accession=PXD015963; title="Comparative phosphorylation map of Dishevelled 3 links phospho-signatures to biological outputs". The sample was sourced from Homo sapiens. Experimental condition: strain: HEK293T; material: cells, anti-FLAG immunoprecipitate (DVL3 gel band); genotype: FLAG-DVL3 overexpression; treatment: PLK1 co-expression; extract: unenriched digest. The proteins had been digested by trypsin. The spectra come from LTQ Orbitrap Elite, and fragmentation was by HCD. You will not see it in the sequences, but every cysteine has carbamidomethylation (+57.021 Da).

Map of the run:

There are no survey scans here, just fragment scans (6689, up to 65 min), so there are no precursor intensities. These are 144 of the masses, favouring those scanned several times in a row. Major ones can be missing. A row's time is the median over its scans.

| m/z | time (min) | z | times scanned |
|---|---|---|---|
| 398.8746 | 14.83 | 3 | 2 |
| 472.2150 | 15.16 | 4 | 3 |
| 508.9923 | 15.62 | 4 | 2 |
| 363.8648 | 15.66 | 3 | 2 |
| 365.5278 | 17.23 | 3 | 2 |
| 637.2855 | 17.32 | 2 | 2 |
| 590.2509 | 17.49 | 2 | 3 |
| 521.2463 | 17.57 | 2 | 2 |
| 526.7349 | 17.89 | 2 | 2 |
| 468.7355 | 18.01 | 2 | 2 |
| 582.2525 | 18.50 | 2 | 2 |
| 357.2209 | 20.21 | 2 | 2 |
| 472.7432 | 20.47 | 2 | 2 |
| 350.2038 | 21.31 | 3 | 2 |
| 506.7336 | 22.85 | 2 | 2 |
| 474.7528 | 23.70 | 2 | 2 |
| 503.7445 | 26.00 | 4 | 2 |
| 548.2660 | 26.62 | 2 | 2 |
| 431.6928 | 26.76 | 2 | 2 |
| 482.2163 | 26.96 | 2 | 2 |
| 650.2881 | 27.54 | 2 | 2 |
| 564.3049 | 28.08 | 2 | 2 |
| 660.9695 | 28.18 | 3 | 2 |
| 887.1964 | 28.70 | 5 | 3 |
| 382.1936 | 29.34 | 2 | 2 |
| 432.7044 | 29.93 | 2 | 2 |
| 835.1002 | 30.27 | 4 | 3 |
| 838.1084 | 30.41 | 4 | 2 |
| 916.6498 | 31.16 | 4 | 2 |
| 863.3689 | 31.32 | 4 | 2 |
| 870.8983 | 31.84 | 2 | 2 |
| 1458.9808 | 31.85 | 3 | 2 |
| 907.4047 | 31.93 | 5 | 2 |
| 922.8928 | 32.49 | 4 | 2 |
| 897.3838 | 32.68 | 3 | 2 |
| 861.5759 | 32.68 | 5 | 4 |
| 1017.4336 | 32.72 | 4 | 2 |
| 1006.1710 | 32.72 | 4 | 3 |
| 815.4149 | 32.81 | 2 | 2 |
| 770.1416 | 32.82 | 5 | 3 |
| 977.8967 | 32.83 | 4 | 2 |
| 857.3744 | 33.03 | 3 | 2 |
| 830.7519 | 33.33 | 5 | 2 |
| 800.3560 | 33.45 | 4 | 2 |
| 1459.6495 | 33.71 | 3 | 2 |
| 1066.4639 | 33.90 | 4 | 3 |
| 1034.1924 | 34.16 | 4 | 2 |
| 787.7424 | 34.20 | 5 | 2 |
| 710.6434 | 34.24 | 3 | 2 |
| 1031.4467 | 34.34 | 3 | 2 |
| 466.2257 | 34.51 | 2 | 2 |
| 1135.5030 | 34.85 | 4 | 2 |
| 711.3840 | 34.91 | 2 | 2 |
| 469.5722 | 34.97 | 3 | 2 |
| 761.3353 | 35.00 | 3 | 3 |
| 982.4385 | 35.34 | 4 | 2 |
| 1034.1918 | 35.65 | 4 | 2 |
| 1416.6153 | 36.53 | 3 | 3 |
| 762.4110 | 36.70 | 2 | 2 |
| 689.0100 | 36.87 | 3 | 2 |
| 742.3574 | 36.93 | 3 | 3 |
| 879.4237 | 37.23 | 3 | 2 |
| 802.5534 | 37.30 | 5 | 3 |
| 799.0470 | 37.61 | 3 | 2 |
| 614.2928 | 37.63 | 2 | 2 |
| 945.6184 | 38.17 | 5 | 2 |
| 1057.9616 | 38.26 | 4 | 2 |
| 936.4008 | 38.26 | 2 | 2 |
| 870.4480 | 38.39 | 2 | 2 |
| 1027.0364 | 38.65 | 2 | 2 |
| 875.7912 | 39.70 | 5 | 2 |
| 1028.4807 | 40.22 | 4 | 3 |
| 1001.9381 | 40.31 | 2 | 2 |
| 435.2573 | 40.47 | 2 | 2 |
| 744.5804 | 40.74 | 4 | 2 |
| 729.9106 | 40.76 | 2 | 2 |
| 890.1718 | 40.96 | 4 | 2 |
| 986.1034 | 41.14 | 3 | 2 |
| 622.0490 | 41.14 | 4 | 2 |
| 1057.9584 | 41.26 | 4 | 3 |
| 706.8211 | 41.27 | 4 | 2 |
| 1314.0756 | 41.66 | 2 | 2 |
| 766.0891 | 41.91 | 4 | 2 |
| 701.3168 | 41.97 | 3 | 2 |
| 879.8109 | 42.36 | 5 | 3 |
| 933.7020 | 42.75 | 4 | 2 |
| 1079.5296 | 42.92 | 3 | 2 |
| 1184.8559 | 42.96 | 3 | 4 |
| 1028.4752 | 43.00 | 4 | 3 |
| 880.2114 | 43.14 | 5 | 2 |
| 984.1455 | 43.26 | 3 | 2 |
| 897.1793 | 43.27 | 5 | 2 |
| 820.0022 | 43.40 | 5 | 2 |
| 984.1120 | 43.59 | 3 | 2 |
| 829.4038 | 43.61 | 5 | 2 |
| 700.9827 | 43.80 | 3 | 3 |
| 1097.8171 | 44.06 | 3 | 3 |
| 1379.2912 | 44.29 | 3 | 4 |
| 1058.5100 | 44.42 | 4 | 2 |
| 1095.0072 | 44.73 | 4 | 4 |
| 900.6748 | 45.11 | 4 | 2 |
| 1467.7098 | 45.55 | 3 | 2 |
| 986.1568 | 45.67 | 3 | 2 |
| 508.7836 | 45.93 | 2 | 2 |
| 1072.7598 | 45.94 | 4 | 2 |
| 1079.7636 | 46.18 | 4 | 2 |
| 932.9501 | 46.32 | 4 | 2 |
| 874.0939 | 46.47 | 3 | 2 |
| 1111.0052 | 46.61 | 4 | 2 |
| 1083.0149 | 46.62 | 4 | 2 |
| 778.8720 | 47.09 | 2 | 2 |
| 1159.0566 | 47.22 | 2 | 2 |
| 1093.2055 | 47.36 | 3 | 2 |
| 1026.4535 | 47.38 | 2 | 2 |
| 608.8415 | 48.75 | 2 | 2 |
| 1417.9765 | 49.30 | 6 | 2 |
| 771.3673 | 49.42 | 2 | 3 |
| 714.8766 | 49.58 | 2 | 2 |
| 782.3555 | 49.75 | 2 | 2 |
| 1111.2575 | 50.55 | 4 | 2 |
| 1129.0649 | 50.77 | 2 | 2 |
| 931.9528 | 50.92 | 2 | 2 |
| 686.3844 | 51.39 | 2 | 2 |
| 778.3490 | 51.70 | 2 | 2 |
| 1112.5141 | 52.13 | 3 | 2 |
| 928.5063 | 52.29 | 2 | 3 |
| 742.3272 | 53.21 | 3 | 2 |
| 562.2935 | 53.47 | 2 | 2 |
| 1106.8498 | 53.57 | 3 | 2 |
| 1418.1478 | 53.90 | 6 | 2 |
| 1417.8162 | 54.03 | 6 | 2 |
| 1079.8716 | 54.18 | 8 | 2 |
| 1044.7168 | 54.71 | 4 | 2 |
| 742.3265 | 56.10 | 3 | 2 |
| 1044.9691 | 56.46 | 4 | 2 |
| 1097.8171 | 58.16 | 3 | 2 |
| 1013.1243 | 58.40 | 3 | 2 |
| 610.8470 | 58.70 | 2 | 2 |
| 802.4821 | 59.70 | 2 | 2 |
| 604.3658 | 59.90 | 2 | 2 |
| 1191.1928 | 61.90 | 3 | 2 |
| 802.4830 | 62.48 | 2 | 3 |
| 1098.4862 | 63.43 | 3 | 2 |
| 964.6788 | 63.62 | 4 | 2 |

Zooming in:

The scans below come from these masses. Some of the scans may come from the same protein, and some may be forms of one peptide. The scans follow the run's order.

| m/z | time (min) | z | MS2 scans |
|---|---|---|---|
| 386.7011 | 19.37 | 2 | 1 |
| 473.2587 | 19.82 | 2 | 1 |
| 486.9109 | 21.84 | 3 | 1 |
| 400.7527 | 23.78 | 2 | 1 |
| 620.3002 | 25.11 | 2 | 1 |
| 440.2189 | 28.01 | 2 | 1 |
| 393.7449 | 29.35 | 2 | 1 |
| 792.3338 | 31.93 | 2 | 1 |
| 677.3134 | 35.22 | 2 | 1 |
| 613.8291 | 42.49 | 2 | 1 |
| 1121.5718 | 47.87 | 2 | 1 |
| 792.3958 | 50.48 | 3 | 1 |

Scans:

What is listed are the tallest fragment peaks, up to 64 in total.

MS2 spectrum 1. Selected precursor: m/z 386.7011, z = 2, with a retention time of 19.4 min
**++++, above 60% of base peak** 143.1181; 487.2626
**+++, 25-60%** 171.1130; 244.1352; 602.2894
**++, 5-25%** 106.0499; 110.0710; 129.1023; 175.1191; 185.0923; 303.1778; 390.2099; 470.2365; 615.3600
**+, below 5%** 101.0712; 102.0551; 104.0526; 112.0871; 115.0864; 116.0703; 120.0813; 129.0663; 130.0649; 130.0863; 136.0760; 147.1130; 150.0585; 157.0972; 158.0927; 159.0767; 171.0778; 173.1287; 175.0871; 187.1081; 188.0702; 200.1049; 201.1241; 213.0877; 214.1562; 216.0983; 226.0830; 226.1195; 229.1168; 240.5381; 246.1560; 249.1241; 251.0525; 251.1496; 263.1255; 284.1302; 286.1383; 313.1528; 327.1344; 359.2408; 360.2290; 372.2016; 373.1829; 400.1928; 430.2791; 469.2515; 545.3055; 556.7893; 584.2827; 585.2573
Match: GLDPSGAR (confident, 99%)
Marked peaks:
m/z 487.2626: y5
m/z 143.1181: a2
m/z 171.1130: b2
m/z 244.1352: y5^2
m/z 602.2894: y6
m/z 390.2099: y4
m/z 175.1191: y1
m/z 303.1778: y3
m/z 185.0923: int PS
m/z 470.2365: y5-NH3
m/z 229.1168: int LD
m/z 286.1383: b3
m/z 157.0972: int PS-CO
m/z 469.2515: y5-H2O
m/z 158.0927: y1-NH3
m/z 373.1829: y4-NH3
m/z 213.0877: int DP
m/z 101.0712: int GA-CO
m/z 313.1528: int PSGA
m/z 216.0983: int SGA
m/z 201.1241: int LD-CO
m/z 246.1560: y2
m/z 584.2827: y6-H2O
m/z 129.0663: int GA
m/z 372.2016: y4-H2O
m/z 112.0871: immonium R-NH3
m/z 585.2573: y6-NH3

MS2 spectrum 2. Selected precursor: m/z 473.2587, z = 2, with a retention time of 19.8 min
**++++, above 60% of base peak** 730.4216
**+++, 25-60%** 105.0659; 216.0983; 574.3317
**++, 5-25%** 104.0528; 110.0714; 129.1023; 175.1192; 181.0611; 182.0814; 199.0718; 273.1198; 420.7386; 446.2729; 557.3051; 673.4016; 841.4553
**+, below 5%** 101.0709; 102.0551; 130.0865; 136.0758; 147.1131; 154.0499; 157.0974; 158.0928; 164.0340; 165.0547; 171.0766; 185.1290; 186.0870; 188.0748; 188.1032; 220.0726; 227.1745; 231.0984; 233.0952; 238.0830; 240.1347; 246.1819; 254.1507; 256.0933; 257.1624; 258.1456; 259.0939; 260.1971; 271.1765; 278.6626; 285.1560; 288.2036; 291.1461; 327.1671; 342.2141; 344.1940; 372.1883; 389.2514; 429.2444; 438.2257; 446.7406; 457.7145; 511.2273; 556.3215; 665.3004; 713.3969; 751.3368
Match: SQGVQGTLR (confident, 99%)
Marked peaks:
m/z 730.4216: y7
m/z 574.3317: y5
m/z 216.0983: b2
m/z 446.2729: y4
m/z 273.1198: b3
m/z 175.1192: y1
m/z 841.4553: y8-NH3
m/z 557.3051: y5-NH3
m/z 673.4016: y6
m/z 129.1023: int GV-CO
m/z 420.7386: y8-H2O^2
m/z 199.0718: b2-NH3
m/z 101.0709: immonium Q
m/z 256.0933: b3-NH3
m/z 188.1032: a2
m/z 271.1765: y2-NH3
m/z 713.3969: y7-NH3
m/z 285.1560: int QGV
m/z 344.1940: a4
m/z 556.3215: y5-H2O
m/z 288.2036: y2
m/z 389.2514: y3
m/z 429.2444: y4-NH3
m/z 278.6626: y5-H2O^2
m/z 186.0870: int QG
m/z 158.0928: y1-NH3
m/z 372.1883: b4
m/z 157.0974: int GV

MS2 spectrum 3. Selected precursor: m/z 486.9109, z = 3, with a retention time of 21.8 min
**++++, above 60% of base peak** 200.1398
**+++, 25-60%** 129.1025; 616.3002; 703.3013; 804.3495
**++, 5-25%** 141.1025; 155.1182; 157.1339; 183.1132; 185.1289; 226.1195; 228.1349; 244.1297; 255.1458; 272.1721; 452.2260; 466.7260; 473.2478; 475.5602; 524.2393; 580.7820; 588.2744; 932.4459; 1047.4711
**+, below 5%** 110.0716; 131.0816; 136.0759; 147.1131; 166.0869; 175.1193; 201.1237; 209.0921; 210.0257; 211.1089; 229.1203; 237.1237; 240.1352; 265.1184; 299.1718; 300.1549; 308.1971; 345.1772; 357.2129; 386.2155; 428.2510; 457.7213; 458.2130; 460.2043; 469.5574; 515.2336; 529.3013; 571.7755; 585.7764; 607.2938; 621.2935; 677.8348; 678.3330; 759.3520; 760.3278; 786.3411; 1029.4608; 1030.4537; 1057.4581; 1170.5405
Match: NIALDKTDDSNPR (confident, 99%)
Marked peaks:
m/z 200.1398: a2
m/z 804.3495: y7
m/z 616.3002: y11^2
m/z 703.3013: y6
m/z 157.1339: int IA-CO
m/z 1047.4711: y9
m/z 524.2393: y9^2
m/z 473.2478: y4
m/z 244.1297: int DK
m/z 466.7260: y8^2
m/z 588.2744: y5
m/z 228.1349: b2
m/z 185.1289: int IA
m/z 932.4459: y8
m/z 272.1721: y2
m/z 580.7820: y10^2
m/z 255.1458: y2-NH3
m/z 786.3411: y7-H2O
m/z 607.2938: y11-H2O^2
m/z 515.2336: y9-H2O^2
m/z 299.1718: b3
m/z 386.2155: y3
m/z 300.1549: int ALD
m/z 458.2130: y8-NH3^2
m/z 175.1193: y1
m/z 1030.4537: y9-NH3
m/z 229.1203: int LD
m/z 201.1237: int LD-CO
m/z 357.2129: int LDK
m/z 571.7755: y10-H2O^2
m/z 211.1089: b2-NH3
m/z 457.7213: y8-H2O^2
m/z 460.2043: int DKTD
m/z 345.1772: int DKT
m/z 1029.4608: y9-H2O
m/z 428.2510: int ALDK

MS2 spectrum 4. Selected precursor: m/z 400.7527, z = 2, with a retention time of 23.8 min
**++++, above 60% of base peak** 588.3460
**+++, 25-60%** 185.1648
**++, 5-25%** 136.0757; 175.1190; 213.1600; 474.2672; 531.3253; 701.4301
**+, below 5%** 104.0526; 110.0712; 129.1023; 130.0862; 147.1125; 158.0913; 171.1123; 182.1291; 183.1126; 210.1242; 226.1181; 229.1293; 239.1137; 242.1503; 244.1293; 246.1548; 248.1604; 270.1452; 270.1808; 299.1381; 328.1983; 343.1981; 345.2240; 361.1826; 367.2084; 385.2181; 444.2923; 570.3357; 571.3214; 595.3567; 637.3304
Match: VIGSVVAR (confident, 99%)
Marked peaks:
m/z 588.3460: y6
m/z 185.1648: a2
m/z 701.4301: y7
m/z 175.1190: y1
m/z 213.1600: b2
m/z 531.3253: y5
m/z 345.2240: y3
m/z 226.1181: int GSV-H2O
m/z 570.3357: y6-H2O
m/z 244.1293: int GSV
m/z 444.2923: y4
m/z 328.1983: y3-NH3
m/z 229.1293: y2-NH3
m/z 343.1981: int GSVV
m/z 171.1123: int IG
m/z 246.1548: y2
m/z 158.0913: y1-NH3
m/z 270.1808: b3
m/z 571.3214: y6-NH3

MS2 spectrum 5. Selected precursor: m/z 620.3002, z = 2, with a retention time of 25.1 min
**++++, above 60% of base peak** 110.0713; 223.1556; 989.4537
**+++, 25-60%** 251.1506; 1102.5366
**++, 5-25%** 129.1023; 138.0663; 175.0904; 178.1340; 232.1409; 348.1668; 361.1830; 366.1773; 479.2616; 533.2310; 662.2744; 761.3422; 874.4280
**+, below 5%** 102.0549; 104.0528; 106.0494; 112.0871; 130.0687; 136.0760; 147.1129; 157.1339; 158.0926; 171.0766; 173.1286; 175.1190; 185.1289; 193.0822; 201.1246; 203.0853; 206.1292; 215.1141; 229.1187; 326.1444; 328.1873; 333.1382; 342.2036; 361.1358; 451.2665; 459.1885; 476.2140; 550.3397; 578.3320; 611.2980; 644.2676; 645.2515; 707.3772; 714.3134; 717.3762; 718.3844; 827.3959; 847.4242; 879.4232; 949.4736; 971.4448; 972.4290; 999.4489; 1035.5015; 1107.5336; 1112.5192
Match: HIDLVEGDEGR (confident, 99%)
Marked peaks:
m/z 989.4537: y9
m/z 223.1556: a2
m/z 110.0713: immonium H
m/z 1102.5366: y10
m/z 251.1506: b2
m/z 874.4280: y8
m/z 361.1830: y3
m/z 761.3422: y7
m/z 662.2744: y6
m/z 366.1773: b3
m/z 533.2310: y5
m/z 232.1409: y2
m/z 479.2616: b4
m/z 348.1668: b3-H2O
m/z 175.1190: y1
m/z 578.3320: b5
m/z 451.2665: a4
m/z 229.1187: int ID
m/z 879.4232: b8
m/z 611.2980: p-H2O^2
m/z 972.4290: y9-NH3
m/z 645.2515: y6-NH3
m/z 342.2036: int IDL
m/z 201.1246: int ID-CO
m/z 215.1141: y2-NH3
m/z 158.0926: y1-NH3
m/z 102.0549: immonium E
m/z 476.2140: y4
m/z 707.3772: b6
m/z 971.4448: y9-H2O
m/z 644.2676: y6-H2O
m/z 328.1873: int DLV
m/z 459.1885: y4-NH3
m/z 112.0871: immonium R-NH3

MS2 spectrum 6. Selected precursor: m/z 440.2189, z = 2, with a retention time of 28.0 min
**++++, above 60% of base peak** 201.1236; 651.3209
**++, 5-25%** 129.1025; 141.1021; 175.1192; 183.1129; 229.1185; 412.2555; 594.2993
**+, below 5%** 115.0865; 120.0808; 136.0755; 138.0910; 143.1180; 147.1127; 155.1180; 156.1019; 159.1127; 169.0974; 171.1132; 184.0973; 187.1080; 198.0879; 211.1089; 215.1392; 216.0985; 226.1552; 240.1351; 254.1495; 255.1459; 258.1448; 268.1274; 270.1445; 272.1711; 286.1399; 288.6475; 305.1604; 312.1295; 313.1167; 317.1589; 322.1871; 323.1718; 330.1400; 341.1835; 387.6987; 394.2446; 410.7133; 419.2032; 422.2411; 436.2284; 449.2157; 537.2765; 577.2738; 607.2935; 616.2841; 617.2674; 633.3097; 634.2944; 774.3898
Match: DLGGTNFR (confident, 99%)
Marked peaks:
m/z 201.1236: a2
m/z 651.3209: y6
m/z 594.2993: y5
m/z 229.1185: b2
m/z 175.1192: y1
m/z 633.3097: y6-H2O
m/z 258.1448: a3
m/z 120.0808: immonium F
m/z 537.2765: y4
m/z 436.2284: y3
m/z 634.2944: y6-NH3
m/z 305.1604: y2-NH3
m/z 322.1871: y2
m/z 317.1589: y6-H2O^2
m/z 419.2032: y3-NH3
m/z 143.1180: int LG-CO
m/z 268.1274: b3-H2O
m/z 286.1399: b3
m/z 171.1132: int LG
m/z 216.0985: int TN
m/z 288.6475: y5-H2O^2
m/z 198.0879: int TN-H2O
m/z 211.1089: b2-H2O
m/z 330.1400: int GGTN
m/z 577.2738: y5-NH3

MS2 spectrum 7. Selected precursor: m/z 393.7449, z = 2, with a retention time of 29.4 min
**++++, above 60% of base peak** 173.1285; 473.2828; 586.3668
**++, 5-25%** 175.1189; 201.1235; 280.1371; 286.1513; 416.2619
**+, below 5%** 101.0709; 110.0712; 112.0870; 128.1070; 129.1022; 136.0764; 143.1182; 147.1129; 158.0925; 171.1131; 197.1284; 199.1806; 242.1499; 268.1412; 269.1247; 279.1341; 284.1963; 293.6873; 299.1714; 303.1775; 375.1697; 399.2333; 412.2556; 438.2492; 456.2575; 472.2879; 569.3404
Match: SIIGLQR (confident, 99%)
Marked peaks:
m/z 173.1285: a2
m/z 586.3668: y5
m/z 473.2828: y4
m/z 201.1235: b2
m/z 175.1189: y1
m/z 286.1513: y2-NH3
m/z 416.2619: y3
m/z 569.3404: y5-NH3
m/z 456.2575: y4-NH3
m/z 101.0709: immonium Q
m/z 171.1131: int IG
m/z 303.1775: y2
m/z 299.1714: int GLQ
m/z 143.1182: int IG-CO
m/z 293.6873: y5^2
m/z 399.2333: y3-NH3
m/z 242.1499: int LQ
m/z 158.0925: y1-NH3
m/z 412.2556: int IGLQ
m/z 112.0870: immonium R-NH3
m/z 284.1963: int IIG

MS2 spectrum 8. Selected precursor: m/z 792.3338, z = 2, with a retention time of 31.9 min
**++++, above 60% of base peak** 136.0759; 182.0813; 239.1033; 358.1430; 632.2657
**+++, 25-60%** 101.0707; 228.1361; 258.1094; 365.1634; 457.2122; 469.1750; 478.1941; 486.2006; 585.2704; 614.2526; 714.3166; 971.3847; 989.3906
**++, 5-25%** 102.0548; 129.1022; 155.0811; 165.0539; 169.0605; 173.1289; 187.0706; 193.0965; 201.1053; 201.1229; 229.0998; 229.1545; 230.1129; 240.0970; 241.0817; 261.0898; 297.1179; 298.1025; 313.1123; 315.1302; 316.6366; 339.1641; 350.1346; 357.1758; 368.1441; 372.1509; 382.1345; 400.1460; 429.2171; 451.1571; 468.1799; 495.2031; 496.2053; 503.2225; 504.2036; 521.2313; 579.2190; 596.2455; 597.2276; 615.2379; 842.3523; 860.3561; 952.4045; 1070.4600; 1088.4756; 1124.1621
Match: QGSGSSQPMEVQEGY (confident, 99%)
Marked peaks:
m/z 182.0813: y1
m/z 358.1430: int PME
m/z 239.1033: y2
m/z 136.0759: immonium Y
m/z 632.2657: b7
m/z 614.2526: b7-H2O
m/z 585.2704: int PMEVQ
m/z 457.2122: int PMEV
m/z 228.1361: int VQ
m/z 478.1941: y4-H2O
m/z 989.3906: b10
m/z 258.1094: int QE
m/z 486.2006: b6-H2O
m/z 971.3847: b10-H2O
m/z 101.0707: a1
m/z 714.3166: int PMEVQE
m/z 952.4045: y8
m/z 504.2036: b6
m/z 350.1346: y3-H2O
m/z 496.2053: y4
m/z 1088.4756: b11
m/z 357.1758: int EVQ
m/z 102.0548: immonium E
m/z 313.1123: b4-NH3
m/z 615.2379: b7-NH3
m/z 400.1460: b5-NH3
m/z 201.1053: int PM-CO
m/z 1070.4600: b11-H2O
m/z 261.0898: int ME
m/z 368.1441: y3
m/z 187.0706: int EG
m/z 860.3561: b9
m/z 297.1179: int QEG-H2O
m/z 229.0998: int PM
m/z 240.0970: int QE-H2O
m/z 842.3523: b9-H2O
m/z 339.1641: int EVQ-H2O
m/z 169.0605: b2-NH3
m/z 230.1129: int QE-CO
m/z 315.1302: int QEG

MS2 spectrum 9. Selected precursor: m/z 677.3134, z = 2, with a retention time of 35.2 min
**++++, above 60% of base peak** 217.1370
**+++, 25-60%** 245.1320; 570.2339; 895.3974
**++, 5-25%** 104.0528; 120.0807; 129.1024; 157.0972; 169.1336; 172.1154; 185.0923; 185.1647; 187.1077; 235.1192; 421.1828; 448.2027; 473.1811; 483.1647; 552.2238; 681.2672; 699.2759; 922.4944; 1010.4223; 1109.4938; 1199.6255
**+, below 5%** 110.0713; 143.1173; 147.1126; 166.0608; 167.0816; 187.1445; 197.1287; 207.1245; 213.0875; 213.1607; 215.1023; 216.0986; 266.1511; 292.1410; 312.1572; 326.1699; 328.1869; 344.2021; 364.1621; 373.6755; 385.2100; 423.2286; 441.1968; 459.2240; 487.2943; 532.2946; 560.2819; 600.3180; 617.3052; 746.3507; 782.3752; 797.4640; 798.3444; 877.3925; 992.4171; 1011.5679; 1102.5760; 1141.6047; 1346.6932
Match: MIVDPVEPHGEM (confident, 99%)
Marked peaks:
m/z 217.1370: a2
m/z 570.2339: y5
m/z 245.1320: b2
m/z 895.3974: y8
m/z 1010.4223: y9
m/z 1109.4938: y10
m/z 235.1192: int PH
m/z 473.1811: y4
m/z 448.2027: y8^2
m/z 185.0923: int DP-CO
m/z 699.2759: y6
m/z 104.0528: immonium M
m/z 552.2238: y5-H2O
m/z 421.1828: int EPHG
m/z 681.2672: y6-H2O
m/z 187.1077: int VD-CO
m/z 169.1336: int PV-CO
m/z 185.1647: int IV-CO
m/z 110.0713: immonium H
m/z 798.3444: y7
m/z 213.1607: int IV
m/z 207.1245: int PH-CO
m/z 326.1699: int PVE
m/z 560.2819: int PVEPH
m/z 459.2240: b4
m/z 312.1572: int VDP
m/z 344.2021: b3
m/z 364.1621: int EPH
m/z 215.1023: int VD
m/z 328.1869: int IVD
m/z 197.1287: int PV
m/z 877.3925: y8-H2O
m/z 441.1968: int DPVE
m/z 292.1410: int PHG
m/z 617.3052: int PVEPHG
m/z 213.0875: int DP
m/z 992.4171: y9-H2O

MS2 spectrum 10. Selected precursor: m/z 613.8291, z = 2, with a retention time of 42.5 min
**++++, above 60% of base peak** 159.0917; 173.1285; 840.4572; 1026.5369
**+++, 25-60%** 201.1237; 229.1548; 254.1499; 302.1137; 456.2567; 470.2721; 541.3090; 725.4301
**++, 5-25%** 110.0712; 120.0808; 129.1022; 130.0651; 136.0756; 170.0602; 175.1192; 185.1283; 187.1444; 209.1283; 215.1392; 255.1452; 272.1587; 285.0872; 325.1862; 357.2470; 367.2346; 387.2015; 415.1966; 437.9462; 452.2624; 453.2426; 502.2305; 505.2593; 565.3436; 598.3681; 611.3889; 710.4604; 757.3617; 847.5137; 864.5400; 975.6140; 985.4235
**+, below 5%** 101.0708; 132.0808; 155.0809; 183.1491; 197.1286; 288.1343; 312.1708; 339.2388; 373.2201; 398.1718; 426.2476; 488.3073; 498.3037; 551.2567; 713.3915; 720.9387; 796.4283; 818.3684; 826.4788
Match: SIWDLAAPTPR (confident, 99%)
Marked peaks:
m/z 173.1285: a2
m/z 159.0917: immonium W
m/z 840.4572: y8
m/z 1026.5369: y9
m/z 725.4301: y7
m/z 470.2721: y4
m/z 541.3090: y5
m/z 302.1137: int WD
m/z 201.1237: b2
m/z 255.1452: y2-NH3
m/z 502.2305: b4
m/z 185.1283: int LA
m/z 415.1966: int IWD
m/z 505.2593: y9-NH3^2
m/z 453.2426: y4-NH3
m/z 175.1192: y1
m/z 387.2015: b3
m/z 452.2624: y4-H2O
m/z 373.2201: y3

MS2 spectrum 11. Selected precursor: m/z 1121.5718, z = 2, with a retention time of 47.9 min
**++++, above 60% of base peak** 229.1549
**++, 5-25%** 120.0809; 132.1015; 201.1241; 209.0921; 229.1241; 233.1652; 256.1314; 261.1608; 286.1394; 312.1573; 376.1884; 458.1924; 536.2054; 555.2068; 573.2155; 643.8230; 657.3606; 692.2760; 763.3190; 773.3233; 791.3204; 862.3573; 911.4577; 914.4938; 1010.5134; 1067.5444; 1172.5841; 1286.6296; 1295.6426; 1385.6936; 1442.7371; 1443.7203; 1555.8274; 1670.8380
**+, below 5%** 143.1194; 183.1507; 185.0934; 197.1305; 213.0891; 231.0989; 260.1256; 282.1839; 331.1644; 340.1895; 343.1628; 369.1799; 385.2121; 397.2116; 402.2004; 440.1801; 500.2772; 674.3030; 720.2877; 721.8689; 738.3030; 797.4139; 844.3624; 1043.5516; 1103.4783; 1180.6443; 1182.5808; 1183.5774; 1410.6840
Match: FIDPLAKEEENVGIDITEPL (confident, 99%)
Marked peaks:
m/z 229.1549: y2
m/z 233.1652: a2
m/z 376.1884: b3
m/z 1385.6936: b12
m/z 120.0809: immonium F
m/z 1286.6296: b11
m/z 1670.8380: b15
m/z 261.1608: b2
m/z 1172.5841: b10
m/z 132.1015: y1
m/z 286.1394: int GID
m/z 657.3606: b6
m/z 914.4938: b8
m/z 1442.7371: b13
m/z 643.8230: b11^2
m/z 1555.8274: b14
m/z 1043.5516: b9
m/z 185.0934: int DP-CO
m/z 343.1628: int ENV
m/z 397.2116: int DPLA
m/z 385.2121: int VGID
m/z 282.1839: int PLA
m/z 213.0891: int DP
m/z 1183.5774: y11-NH3 M+1
m/z 231.0989: int TE
m/z 1182.5808: y11-NH3
m/z 340.1895: y3-H2O
m/z 721.8689: b13^2

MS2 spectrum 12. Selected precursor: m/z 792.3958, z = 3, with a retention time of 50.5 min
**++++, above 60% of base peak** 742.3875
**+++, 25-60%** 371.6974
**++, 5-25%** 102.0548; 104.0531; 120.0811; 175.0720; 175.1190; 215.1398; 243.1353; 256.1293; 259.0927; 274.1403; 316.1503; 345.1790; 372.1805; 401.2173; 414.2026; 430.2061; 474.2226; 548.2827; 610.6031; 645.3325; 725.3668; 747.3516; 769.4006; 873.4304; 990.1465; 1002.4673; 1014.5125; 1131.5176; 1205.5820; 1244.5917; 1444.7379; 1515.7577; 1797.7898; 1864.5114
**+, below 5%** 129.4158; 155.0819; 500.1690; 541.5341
Match: SSVASTDVLATVLEEMPPFPER (confident, 99%)
Marked peaks:
m/z 742.3875: y6
m/z 371.6974: y6^2
m/z 1244.5917: y10
m/z 1131.5176: y9
m/z 645.3325: y5
m/z 256.1293: b3-H2O
m/z 873.4304: y7
m/z 1002.4673: y8
m/z 401.2173: y3
m/z 274.1403: b3
m/z 725.3668: y6-NH3
m/z 1014.5125: b11-H2O
m/z 175.1190: y1
m/z 120.0811: immonium F
m/z 243.1353: int LE
m/z 345.1790: b4
m/z 747.3516: b8
m/z 1515.7577: y13
m/z 316.1503: int TDV
m/z 175.0720: b2
m/z 259.0927: int EE
m/z 104.0531: immonium M
m/z 548.2827: y4
m/z 215.1398: int LE-CO
m/z 102.0548: immonium E
m/z 414.2026: b5-H2O

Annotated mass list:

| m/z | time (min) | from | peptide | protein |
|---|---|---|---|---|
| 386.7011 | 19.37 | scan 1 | GLDPSGAR | WDR70 |
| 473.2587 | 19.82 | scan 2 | SQGVQGTLR | SLFN11 |
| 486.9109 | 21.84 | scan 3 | NIALDKTDDSNPR | WDR70 |
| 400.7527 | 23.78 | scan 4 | VIGSVVAR | GART |
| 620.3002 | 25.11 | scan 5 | HIDLVEGDEGR | HK1 |
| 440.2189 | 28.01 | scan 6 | DLGGTNFR | HK1 (or a close relative) |
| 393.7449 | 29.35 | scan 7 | SIIGLQR | TRIM28 |
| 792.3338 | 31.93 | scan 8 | QGSGSSQPMEVQEGY | TRIM28 |
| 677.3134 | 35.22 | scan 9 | MIVDPVEPHGEM | TRIM28 |
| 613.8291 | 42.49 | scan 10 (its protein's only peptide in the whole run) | SIWDLAAPTPR | TLE1 (or a close relative) (rests on one peptide) |
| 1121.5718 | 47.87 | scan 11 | FIDPLAKEEENVGIDITEPL | MCM4 |
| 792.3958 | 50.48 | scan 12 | SSVASTDVLATVLEEMPPFPER | AP2A1 |

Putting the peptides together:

- Scans 1 and 3: 2 peptides of WD repeat-containing protein 70 (WDR70, Q9NW82). These scans cover residues 189-196 and 591-603 of its 654 residues.
- Scans 5 and 6: 2 peptides of Hexokinase-1 (HK1, P19367). These scans cover residues 244-254 and 532-539 of its 917 residues. 1 of the peptides could also come from a close relative.
- Scans 7, 8 and 9: 3 peptides of Transcription intermediary factor 1-beta (TRIM28, Q13263). These scans cover residues 378-389, 435-449 and 784-790 of its 835 residues.